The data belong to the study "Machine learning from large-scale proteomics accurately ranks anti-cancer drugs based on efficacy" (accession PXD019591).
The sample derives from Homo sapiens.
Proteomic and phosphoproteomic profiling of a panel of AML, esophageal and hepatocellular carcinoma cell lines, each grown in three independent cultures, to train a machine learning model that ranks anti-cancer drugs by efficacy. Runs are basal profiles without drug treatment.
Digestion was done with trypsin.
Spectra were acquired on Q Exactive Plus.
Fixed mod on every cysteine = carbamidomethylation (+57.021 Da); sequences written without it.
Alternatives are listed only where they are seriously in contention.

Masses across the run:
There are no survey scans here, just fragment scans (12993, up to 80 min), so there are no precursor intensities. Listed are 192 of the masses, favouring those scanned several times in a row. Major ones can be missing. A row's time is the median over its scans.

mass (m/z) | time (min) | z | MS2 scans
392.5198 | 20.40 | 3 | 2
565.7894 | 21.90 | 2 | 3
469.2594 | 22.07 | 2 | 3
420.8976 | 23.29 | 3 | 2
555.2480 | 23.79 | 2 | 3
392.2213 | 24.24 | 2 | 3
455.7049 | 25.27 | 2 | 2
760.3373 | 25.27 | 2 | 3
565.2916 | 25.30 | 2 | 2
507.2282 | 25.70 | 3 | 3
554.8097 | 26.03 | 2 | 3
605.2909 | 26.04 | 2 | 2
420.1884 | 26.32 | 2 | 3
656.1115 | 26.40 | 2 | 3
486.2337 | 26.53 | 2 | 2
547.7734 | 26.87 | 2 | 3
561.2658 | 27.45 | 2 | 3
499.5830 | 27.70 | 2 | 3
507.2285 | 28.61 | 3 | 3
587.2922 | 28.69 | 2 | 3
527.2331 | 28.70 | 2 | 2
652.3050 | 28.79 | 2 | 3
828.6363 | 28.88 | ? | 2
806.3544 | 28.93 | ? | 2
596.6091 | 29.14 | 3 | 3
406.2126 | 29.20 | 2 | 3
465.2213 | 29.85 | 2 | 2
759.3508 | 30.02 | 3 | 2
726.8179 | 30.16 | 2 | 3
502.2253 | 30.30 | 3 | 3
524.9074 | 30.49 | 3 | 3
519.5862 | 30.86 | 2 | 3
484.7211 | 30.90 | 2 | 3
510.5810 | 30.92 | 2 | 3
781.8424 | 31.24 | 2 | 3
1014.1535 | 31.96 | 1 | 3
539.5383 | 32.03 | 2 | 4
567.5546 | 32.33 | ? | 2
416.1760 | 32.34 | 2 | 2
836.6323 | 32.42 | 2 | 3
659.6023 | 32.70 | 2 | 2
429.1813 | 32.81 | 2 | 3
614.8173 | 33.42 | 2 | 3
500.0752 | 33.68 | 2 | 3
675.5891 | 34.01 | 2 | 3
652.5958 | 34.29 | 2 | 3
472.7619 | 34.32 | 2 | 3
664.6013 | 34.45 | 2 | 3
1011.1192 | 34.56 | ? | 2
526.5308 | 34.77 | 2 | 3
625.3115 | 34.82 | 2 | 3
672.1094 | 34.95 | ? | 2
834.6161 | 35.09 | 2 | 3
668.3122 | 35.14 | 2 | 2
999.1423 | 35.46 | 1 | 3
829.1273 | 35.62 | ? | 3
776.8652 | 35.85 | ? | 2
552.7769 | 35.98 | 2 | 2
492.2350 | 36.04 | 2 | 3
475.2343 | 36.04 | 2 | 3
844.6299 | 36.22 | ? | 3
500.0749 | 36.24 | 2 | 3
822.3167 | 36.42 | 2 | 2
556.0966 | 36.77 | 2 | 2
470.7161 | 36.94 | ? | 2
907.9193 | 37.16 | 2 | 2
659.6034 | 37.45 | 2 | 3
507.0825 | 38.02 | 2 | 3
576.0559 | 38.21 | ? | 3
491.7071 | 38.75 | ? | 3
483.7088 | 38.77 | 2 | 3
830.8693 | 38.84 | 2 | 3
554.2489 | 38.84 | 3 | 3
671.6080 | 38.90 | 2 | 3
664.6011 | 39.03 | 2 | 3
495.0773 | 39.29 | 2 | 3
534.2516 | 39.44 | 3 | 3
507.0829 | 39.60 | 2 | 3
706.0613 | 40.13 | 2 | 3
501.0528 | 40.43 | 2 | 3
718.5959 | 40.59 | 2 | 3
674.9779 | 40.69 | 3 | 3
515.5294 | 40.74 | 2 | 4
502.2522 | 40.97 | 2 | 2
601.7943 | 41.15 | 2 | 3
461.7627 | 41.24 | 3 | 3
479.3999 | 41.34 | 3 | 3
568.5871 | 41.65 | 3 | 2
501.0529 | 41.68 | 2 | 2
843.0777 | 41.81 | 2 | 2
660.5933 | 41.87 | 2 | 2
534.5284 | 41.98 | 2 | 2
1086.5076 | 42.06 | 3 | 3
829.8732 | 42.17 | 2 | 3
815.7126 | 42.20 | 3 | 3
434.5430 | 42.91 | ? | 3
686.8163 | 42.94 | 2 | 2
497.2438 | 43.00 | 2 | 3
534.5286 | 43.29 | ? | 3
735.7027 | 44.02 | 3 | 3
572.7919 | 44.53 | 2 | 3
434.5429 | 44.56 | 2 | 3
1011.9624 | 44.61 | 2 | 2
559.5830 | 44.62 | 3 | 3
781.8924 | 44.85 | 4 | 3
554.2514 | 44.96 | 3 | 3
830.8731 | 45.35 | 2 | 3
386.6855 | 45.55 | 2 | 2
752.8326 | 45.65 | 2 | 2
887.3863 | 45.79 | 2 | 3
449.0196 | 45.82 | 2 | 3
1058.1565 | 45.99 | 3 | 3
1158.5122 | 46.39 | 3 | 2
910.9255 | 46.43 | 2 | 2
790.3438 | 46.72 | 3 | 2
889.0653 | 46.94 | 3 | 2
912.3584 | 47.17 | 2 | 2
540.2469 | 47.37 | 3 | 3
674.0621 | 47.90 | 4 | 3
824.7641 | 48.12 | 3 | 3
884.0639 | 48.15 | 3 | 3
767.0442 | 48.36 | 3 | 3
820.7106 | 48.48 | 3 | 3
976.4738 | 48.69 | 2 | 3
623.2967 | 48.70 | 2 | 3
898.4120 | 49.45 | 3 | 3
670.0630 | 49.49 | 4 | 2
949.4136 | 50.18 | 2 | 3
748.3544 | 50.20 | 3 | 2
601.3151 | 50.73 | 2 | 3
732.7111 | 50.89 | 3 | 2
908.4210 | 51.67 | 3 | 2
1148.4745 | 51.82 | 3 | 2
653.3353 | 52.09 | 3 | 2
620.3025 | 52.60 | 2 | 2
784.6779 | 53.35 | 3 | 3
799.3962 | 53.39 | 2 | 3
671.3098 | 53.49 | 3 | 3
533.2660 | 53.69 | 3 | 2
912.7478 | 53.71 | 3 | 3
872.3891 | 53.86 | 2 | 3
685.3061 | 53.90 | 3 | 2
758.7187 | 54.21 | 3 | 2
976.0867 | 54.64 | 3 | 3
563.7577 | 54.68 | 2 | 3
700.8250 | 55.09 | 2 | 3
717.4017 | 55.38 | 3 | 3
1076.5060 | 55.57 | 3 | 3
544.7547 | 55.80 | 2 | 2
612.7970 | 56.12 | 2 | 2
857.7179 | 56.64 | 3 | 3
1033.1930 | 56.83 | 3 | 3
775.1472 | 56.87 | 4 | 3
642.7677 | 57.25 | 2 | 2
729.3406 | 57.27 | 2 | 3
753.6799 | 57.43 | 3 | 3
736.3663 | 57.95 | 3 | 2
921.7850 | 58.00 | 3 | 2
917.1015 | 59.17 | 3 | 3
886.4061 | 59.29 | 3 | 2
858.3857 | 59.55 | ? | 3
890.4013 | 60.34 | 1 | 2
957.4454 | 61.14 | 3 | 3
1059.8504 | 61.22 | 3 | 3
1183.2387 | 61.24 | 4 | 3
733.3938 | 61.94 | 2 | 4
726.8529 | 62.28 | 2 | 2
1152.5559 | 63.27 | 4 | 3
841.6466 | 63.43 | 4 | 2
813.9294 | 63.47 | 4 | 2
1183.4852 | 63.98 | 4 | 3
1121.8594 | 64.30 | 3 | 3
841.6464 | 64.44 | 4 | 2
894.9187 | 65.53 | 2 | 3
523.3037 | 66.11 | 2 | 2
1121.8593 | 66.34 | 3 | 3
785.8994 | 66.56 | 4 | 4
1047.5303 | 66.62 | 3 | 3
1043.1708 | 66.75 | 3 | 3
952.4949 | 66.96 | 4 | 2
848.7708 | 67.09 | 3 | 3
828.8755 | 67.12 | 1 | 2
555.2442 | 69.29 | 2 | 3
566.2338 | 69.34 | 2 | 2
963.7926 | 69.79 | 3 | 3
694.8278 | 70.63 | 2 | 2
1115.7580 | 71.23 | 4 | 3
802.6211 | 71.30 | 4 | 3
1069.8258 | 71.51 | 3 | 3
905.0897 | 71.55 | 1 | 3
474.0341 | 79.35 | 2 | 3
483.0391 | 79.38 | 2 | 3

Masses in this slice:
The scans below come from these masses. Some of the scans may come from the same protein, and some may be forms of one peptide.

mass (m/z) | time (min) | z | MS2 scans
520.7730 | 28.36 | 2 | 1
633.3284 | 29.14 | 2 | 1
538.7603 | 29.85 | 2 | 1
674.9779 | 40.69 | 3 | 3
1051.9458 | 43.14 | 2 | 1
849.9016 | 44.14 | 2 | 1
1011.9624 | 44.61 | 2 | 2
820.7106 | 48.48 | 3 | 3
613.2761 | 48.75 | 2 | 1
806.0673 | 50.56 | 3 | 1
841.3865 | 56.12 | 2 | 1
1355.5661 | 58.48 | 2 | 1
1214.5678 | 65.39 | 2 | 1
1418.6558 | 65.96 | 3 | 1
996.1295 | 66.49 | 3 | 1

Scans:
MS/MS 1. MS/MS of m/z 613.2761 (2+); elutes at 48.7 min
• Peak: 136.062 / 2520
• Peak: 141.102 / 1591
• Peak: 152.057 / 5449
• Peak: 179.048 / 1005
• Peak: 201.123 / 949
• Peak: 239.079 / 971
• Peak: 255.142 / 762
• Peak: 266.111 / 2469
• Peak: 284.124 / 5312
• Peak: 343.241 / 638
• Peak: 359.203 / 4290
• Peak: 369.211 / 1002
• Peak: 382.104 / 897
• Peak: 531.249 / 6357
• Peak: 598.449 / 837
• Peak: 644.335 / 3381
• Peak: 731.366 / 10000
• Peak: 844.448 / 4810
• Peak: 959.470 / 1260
Possible sequences:
1. S(+79.97)VDISLGDSPR (0.99)
Peak annotations: 731.366 (y7) | 531.249 (y5) | 284.124 (b3-H3PO4) | 844.448 (y8) | 359.203 (y3) | 644.335 (y6) | 959.470 (y9) | 239.079 (a2) | 201.123 (int. IS) | 382.104 (b3) | 255.142 (y2-NH3)

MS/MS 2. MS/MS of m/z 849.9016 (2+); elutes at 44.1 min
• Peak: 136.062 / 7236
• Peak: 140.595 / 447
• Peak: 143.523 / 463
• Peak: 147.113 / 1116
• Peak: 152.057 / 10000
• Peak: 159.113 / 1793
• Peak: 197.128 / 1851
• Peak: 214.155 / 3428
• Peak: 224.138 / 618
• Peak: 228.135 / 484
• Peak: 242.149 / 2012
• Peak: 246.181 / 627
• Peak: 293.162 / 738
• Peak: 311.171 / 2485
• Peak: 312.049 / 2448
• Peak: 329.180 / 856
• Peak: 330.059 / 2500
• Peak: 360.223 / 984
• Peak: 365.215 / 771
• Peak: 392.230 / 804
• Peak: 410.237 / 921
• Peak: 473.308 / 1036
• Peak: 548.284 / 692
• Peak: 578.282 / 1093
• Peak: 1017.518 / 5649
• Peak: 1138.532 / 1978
Possible sequences:
1. QISVSS(+79.97)PGSSTDINVK (0.75)
2. QISVS(+79.97)SPGSSTDINVK (0.15)
Too few site-determining ions to place the modification firmly.
Peak annotations, taking the likeliest candidate: 1017.518 (y10) | 214.155 (a2) | 311.171 (b3-H2O) | 242.149 (b2) | 147.113 (y1) | 473.308 (y4) | 360.223 (y3) | 410.237 (b4-H2O) | 329.180 (b3) | 246.181 (y2) | 224.138 (b2-H2O)

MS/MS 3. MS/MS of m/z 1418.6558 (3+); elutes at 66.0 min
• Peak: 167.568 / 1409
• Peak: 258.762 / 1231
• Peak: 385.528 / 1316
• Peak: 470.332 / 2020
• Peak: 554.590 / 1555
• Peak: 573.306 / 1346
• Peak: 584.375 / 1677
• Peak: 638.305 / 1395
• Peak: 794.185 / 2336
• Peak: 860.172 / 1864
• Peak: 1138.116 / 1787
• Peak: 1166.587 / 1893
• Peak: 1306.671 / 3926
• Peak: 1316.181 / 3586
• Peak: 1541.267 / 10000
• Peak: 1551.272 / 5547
Possible sequences: unknown

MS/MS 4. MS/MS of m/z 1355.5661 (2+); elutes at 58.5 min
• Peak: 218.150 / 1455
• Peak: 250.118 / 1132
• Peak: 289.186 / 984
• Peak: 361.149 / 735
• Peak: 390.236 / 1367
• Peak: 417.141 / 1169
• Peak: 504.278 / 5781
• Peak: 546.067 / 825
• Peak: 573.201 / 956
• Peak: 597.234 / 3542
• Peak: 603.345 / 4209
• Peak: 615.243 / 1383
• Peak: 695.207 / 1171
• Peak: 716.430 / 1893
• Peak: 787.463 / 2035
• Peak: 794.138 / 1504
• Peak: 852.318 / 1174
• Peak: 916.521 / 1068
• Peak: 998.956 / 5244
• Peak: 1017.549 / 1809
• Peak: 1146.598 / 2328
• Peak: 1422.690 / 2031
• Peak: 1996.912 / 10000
Possible sequences:
1. MSES(+79.97)PTPCSGSSFEETEALVNTAAK (0.65)
2. MSESPT(+79.97)PCSGSSFEETEALVNTAAK (0.15)
3. MS(+79.97)ESPTPCSGSSFEETEALVNTAAK (0.10)
Too few site-determining ions to place the modification firmly.
Peak annotations, taking the likeliest candidate: 504.278 (y5) | 603.345 (y6) | 1146.598 (y11) | 787.463 (y8) | 1422.690 (y13) | 716.430 (y7) | 1017.549 (y10) | 218.150 (y2) | 615.243 (b6-H3PO4) | 390.236 (y4) | 695.207 (b6-H2O) | 417.141 (b4-H3PO4) | 916.521 (y9) | 289.186 (y3)

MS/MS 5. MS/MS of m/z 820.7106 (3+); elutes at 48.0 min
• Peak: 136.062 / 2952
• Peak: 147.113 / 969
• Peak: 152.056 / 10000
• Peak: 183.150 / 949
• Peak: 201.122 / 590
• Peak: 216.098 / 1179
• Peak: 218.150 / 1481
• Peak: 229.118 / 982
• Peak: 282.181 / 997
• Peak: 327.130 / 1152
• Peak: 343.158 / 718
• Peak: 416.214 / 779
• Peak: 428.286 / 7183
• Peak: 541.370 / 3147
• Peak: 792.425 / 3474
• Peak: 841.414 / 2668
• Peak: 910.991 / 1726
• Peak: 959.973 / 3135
Possible sequences:
1. LDNTPAS(+79.97)PPRS(+79.97)PAEPNDIPIAK (0.85)
Peak annotations: 428.286 (y4) | 792.425 (y15-H3PO4++) | 541.370 (y5) | 959.973 (y18-H3PO4++) | 841.414 (y15++) | 218.150 (y2) | 216.098 (int. NT) | 327.130 (int. PND) | 282.181 (int. PIA) | 229.118 (b2) | 147.113 (y1) | 343.158 (b3) | 201.122 (a2)

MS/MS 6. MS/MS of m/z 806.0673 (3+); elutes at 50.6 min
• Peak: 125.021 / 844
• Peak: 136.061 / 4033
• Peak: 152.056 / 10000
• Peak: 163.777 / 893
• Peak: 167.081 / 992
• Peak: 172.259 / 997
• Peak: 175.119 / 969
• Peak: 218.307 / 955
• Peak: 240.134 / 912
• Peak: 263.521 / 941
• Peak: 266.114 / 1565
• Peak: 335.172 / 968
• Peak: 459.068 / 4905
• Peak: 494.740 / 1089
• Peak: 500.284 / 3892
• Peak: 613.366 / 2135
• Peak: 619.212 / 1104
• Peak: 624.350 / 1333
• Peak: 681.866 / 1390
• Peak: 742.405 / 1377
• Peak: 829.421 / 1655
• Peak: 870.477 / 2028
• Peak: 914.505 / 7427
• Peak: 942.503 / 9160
Possible sequences:
1. SRQELASGLPS(+79.97)PAATQELPVER (0.80)
2. SRQELASGLPSPAAT(+79.97)QELPVER (0.10)
Too few site-determining ions to place the modification firmly.
Peak annotations, taking the likeliest candidate: 942.503 (b9) | 914.505 (a9) | 500.284 (y4) | 613.366 (y5) | 870.477 (y7) | 829.421 (b8) | 742.405 (y6) | 175.119 (y1) | 240.134 (int. PAA)

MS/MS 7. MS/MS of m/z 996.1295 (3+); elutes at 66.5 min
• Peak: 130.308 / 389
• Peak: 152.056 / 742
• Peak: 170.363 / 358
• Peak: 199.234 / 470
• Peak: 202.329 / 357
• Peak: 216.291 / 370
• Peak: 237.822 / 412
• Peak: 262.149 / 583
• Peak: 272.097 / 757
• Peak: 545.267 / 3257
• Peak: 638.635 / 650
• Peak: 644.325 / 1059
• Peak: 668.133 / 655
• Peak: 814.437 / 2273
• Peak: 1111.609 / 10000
Possible sequences:
1. SY(+79.97)VSEPELATLSGDM(+15.99)AQPSLGLVGPESR (0.25)
2. S(+79.97)YVSEPELATLSGDM(+15.99)AQPSLGLVGPESR (0.10)
3. SYVS(+79.97)EPELATLSGDM(+15.99)AQPSLGLVGPESR (0.10)
4. SYVSEPELATLS(+79.97)GDM(+15.99)AQPSLGLVGPESR (0.05)
Too few site-determining ions to place the modification firmly.
Peak annotations, taking the likeliest candidate: 1111.609 (y11) | 545.267 (y5) | 814.437 (y8) | 644.325 (y6) | 262.149 (y2)

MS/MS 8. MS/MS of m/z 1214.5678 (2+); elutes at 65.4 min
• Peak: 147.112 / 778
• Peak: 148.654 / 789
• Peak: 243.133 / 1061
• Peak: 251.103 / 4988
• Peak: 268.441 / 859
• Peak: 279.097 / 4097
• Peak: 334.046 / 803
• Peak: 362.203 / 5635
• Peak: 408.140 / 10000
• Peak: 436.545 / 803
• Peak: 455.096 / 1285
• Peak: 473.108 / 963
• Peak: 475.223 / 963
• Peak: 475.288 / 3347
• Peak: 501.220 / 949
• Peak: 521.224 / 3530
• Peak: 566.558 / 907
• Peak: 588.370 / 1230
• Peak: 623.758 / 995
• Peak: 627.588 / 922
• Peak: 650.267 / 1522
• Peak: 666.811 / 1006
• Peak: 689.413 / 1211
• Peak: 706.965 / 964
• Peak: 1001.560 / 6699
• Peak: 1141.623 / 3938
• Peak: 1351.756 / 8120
Possible sequences:
1. DYEIESQNPLAS(+79.97)PTNTLLGSAK (0.99)
Peak annotations: 408.140 (b3) | 1351.756 (y14-H3PO4) | 1001.560 (y10) | 362.203 (y4) | 251.103 (a2) | 279.097 (b2) | 1141.623 (y12-H3PO4) | 521.224 (b4) | 475.288 (y5) | 650.267 (b5) | 588.370 (y6) | 689.413 (y7) | 243.133 (int. EI) | 147.112 (y1)

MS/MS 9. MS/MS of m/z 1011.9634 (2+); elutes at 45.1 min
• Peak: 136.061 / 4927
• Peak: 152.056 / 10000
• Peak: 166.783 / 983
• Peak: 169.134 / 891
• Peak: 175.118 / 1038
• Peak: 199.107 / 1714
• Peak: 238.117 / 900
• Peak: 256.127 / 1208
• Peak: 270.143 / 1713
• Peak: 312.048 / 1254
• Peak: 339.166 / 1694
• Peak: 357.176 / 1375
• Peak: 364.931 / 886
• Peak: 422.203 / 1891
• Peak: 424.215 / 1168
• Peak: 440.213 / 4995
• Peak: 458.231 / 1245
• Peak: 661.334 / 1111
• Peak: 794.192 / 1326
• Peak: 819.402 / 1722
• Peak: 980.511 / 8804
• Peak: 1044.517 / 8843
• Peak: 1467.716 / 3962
Possible sequences:
1. TPASTPVS(+79.97)GTPQASPM(+15.99)IER (0.45)
2. TPASTPVSGT(+79.97)PQASPM(+15.99)IER (0.45)
Too few site-determining ions to place the modification firmly.
Peak annotations, taking the likeliest candidate: 1044.517 (y9) | 980.511 (y9-CH4SO) | 440.213 (b5-H2O) | 1467.716 (y14-H3PO4) | 819.402 (y7) | 199.107 (b2) | 270.143 (b3) | 339.166 (b4-H2O) | 357.176 (b4) | 458.231 (b5) | 256.127 (int. PAS) | 661.334 (y5) | 175.118 (y1) | 238.117 (int. PAS-H2O)

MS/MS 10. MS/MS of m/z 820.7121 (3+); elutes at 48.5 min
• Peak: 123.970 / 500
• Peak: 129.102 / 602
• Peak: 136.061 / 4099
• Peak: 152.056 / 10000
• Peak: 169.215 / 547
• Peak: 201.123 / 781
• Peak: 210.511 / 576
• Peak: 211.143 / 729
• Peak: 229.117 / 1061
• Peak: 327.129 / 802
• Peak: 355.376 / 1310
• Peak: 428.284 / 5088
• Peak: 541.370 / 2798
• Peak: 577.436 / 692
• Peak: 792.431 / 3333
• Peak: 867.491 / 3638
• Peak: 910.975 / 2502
Possible sequences:
1. LDNTPAS(+79.97)PPRS(+79.97)PAEPNDIPIAK (0.35)
2. LDNT(+79.97)PASPPRS(+79.97)PAEPNDIPIAK (0.25)
Too few site-determining ions to place the modification firmly.
Peak annotations, taking the likeliest candidate: 428.284 (y4) | 867.491 (y8) | 792.431 (y15-H3PO4++) | 541.370 (y5) | 229.117 (b2) | 327.129 (int. PND) | 201.123 (a2) | 211.143 (int. IP) | 129.102 (y1-H2O)

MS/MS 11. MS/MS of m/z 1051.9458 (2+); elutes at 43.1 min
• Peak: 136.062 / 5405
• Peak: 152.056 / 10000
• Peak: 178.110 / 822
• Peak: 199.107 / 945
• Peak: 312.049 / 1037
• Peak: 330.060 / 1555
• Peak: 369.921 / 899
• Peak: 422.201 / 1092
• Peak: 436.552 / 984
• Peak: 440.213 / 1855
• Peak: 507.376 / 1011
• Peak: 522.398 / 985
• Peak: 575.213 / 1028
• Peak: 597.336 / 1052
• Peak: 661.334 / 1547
Possible sequences:
1. TPAST(+79.97)PVSGTPQAS(+79.97)PM(+15.99)IER (0.20)
2. TPAS(+79.97)TPVSGTPQAS(+79.97)PM(+15.99)IER (0.10)
3. TPASTPVSGT(+79.97)PQAS(+79.97)PM(+15.99)IER (0.05)
4. TPAST(+79.97)PVSGT(+79.97)PQASPM(+15.99)IER (0.05)
Too few site-determining ions to place the modification firmly.
Peak annotations, taking the likeliest candidate: 440.213 (b5-H3PO4) | 661.334 (y5) | 597.336 (y5-CH4SO) | 199.107 (b2)

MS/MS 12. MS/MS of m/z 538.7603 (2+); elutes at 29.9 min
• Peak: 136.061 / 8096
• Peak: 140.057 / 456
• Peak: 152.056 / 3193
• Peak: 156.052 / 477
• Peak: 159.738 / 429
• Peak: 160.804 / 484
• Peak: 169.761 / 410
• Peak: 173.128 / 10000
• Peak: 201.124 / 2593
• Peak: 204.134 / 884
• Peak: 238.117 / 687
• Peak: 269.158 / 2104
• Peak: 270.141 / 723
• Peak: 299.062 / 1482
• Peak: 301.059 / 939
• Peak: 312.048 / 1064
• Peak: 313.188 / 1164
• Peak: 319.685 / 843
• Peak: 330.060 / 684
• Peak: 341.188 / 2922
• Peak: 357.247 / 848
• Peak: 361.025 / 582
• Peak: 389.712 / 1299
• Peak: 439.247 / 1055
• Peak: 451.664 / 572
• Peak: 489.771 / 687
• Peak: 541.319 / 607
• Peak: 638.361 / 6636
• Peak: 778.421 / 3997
Possible sequences:
1. TVS(+79.97)APSLHGK (0.99)
Peak annotations: 173.128 (a2) | 638.361 (y6) | 778.421 (y8-H3PO4) | 201.124 (b2) | 389.712 (y8-H3PO4++) | 439.247 (y9-H3PO4++) | 204.134 (y2) | 319.685 (y6++) | 270.141 (b3-H3PO4) | 489.771 (parent-H3PO4++)

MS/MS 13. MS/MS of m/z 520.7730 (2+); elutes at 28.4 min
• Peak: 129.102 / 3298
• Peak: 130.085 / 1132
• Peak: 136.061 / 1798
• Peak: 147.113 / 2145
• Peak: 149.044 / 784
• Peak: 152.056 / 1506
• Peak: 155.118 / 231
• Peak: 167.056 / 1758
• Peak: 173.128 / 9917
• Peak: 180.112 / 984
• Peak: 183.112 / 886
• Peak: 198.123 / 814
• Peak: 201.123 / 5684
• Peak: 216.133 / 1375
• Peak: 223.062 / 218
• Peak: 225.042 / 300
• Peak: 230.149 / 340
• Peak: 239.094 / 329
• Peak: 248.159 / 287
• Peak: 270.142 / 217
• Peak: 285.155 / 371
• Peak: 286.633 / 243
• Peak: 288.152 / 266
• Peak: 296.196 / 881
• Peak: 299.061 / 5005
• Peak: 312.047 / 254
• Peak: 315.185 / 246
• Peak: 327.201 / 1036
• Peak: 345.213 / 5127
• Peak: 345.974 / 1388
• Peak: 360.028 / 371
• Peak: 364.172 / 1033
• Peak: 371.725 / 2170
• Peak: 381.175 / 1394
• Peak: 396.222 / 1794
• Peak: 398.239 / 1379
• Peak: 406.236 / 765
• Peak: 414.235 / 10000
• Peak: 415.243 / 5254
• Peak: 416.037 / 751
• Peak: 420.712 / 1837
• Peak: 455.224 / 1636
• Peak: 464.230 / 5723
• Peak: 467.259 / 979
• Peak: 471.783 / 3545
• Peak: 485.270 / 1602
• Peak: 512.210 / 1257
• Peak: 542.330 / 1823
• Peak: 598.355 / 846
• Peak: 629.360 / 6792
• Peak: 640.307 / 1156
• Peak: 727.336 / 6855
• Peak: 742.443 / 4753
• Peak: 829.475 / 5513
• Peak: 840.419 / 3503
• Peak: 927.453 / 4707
Possible sequences:
1. ISLSKS(+79.97)PTK (0.99)
Peak annotations: 414.235 (y4-H3PO4) | 173.128 (a2) | 727.336 (y6) | 629.360 (y6-H3PO4) | 464.230 (y8++) | 201.123 (b2) | 829.475 (y8-H3PO4) | 415.243 (y8-H3PO4++) | 345.213 (y3) | 742.443 (y7-H3PO4) | 927.453 (y8) | 471.783 (parent-H3PO4++) | 840.419 (y7) | 129.102 (y1-H2O) | 371.725 (y7-H3PO4++) | 147.113 (y1) | 420.712 (y7++) | 542.330 (y5-H3PO4) | 455.224 (y8-H2O++) | 216.133 (int. SK) | 512.210 (y4) | 640.307 (y5) | 130.085 (y1-NH3) | 327.201 (y3-H2O) | 364.172 (y6++) | 183.112 (b2-H2O) | 296.196 (b3-H2O) | 598.355 (b6-H3PO4) | 198.123 (int. SK-H2O) | 230.149 (y2-H2O) | 248.159 (y2) | 288.152 (int. SLS) | 315.185 (y6-H3PO4++) | 270.142 (int. SLS-H2O)

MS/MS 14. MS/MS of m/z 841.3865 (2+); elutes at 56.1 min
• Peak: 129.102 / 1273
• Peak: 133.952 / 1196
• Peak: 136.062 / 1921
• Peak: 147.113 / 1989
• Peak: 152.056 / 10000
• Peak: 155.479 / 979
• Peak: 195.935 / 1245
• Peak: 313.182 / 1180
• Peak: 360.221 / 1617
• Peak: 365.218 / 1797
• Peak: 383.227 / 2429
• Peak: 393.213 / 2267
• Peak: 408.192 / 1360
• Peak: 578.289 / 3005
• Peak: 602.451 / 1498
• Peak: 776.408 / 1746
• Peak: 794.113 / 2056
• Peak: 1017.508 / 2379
Possible sequences:
1. (-17.03)-QISVSS(+79.97)PGSSTDINVK (0.60)
2. (-17.03)-QIS(+79.97)VSSPGSSTDINVK (0.15)
3. (-17.03)-QISVS(+79.97)SPGSSTDINVK (0.10)
Too few site-determining ions to place the modification firmly.
Peak annotations, taking the likeliest candidate: 1017.508 (y10) | 393.213 (b4-H2O) | 147.113 (y1) | 776.408 (y7) | 360.221 (y3) | 129.102 (y1-H2O)

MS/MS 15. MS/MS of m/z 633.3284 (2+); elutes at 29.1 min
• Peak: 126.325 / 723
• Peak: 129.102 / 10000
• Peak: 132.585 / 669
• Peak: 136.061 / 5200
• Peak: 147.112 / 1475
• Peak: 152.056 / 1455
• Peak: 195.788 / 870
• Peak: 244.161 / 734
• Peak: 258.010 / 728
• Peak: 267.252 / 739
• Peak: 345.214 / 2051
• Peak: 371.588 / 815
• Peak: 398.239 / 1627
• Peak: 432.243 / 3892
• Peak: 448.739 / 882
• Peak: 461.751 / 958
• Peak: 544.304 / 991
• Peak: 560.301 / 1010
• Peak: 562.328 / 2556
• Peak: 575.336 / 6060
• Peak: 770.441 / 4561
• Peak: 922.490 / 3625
Possible sequences:
1. KVTS(+79.97)PLQSPTK (0.90)
2. KVT(+79.97)SPLQSPTK (0.05)
Too few site-determining ions to place the modification firmly.
Peak annotations, taking the likeliest candidate: 129.102 (y1-H2O) | 770.441 (y7) | 432.243 (y4) | 345.214 (y3) | 398.239 (b4-H3PO4) | 147.112 (y1) | 560.301 (y5)

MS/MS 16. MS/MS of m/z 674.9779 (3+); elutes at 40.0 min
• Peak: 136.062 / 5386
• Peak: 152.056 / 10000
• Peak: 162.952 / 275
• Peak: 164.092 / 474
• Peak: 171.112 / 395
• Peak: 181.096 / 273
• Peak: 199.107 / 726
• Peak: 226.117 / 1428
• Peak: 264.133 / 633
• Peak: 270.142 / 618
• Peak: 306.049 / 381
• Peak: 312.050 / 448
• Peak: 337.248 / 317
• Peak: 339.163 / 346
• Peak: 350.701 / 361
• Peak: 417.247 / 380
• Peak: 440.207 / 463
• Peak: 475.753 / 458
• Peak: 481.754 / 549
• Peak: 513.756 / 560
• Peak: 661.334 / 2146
Possible sequences:
1. TPASTPVSGTPQAS(+79.97)PM(+15.99)IER (0.85)
Peak annotations: 661.334 (y5) | 199.107 (b2) | 270.142 (b3) | 513.756 (y9-H3PO4++) | 440.207 (b5-H2O) | 171.112 (a2) | 417.247 (y3) | 339.163 (b4-H2O) | 181.096 (b2-H2O)

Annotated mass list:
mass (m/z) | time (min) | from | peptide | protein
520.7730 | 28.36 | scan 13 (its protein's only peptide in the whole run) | ISLSKS(+79.97)PTK | ZNF326 (rests on one peptide)
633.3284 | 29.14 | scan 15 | KVTS(+79.97)PLQSPTK (site uncertain) | PLEKHA7
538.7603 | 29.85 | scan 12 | TVS(+79.97)APSLHGK | PLEKHA7
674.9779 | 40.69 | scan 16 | TPASTPVSGTPQAS(+79.97)PM(+15.99)IER | BAIAP2L1
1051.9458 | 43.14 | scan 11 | TPAST(+79.97)PVSGTPQAS(+79.97)PM(+15.99)IER (only a guess) | BAIAP2L1, if the peptide is right
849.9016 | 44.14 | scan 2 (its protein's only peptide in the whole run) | QISVSS(+79.97)PGSSTDINVK (site uncertain) | HNF4G (rests on one peptide)
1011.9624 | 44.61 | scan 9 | TPASTPVS(+79.97)GTPQASPM(+15.99)IER (site uncertain) | BAIAP2L1
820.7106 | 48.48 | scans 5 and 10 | LDNTPAS(+79.97)PPRS(+79.97)PAEPNDIPIAK | TACC2
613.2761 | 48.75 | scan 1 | S(+79.97)VDISLGDSPR | PLEKHA7
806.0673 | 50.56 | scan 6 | SRQELASGLPS(+79.97)PAATQELPVER (site uncertain) | TACC2
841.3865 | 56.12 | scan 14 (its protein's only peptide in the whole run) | (-17.03)-QISVSS(+79.97)PGSSTDINVK (site uncertain) | HNF4G (rests on one peptide)
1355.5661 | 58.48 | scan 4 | MSES(+79.97)PTPCSGSSFEETEALVNTAAK (site uncertain) | TACC2
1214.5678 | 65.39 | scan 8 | DYEIESQNPLAS(+79.97)PTNTLLGSAK | NUFIP2
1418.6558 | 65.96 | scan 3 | unlabelled | -
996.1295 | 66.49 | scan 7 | SY(+79.97)VSEPELATLSGDM(+15.99)AQPSLGLVGPESR (only a guess) | PLEKHA7, if the peptide is right

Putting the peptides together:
- Scans 1, 12 and 15: 3 peptides of Pleckstrin homology domain-containing family A member 7 (PLEKHA7, Q6IQ23). These scans cover residues 604-614, 641-650 and 900-910 of its 1121 residues. Scan 7 may belong here too.
- Scans 4, 5 and 6: 3 peptides of Transforming acidic coiled-coil-containing protein 2 (TACC2, O95359). These scans cover residues 1552-1573, 2311-2332 and 2566-2590 of its 2948 residues. Scan 10 may belong here too.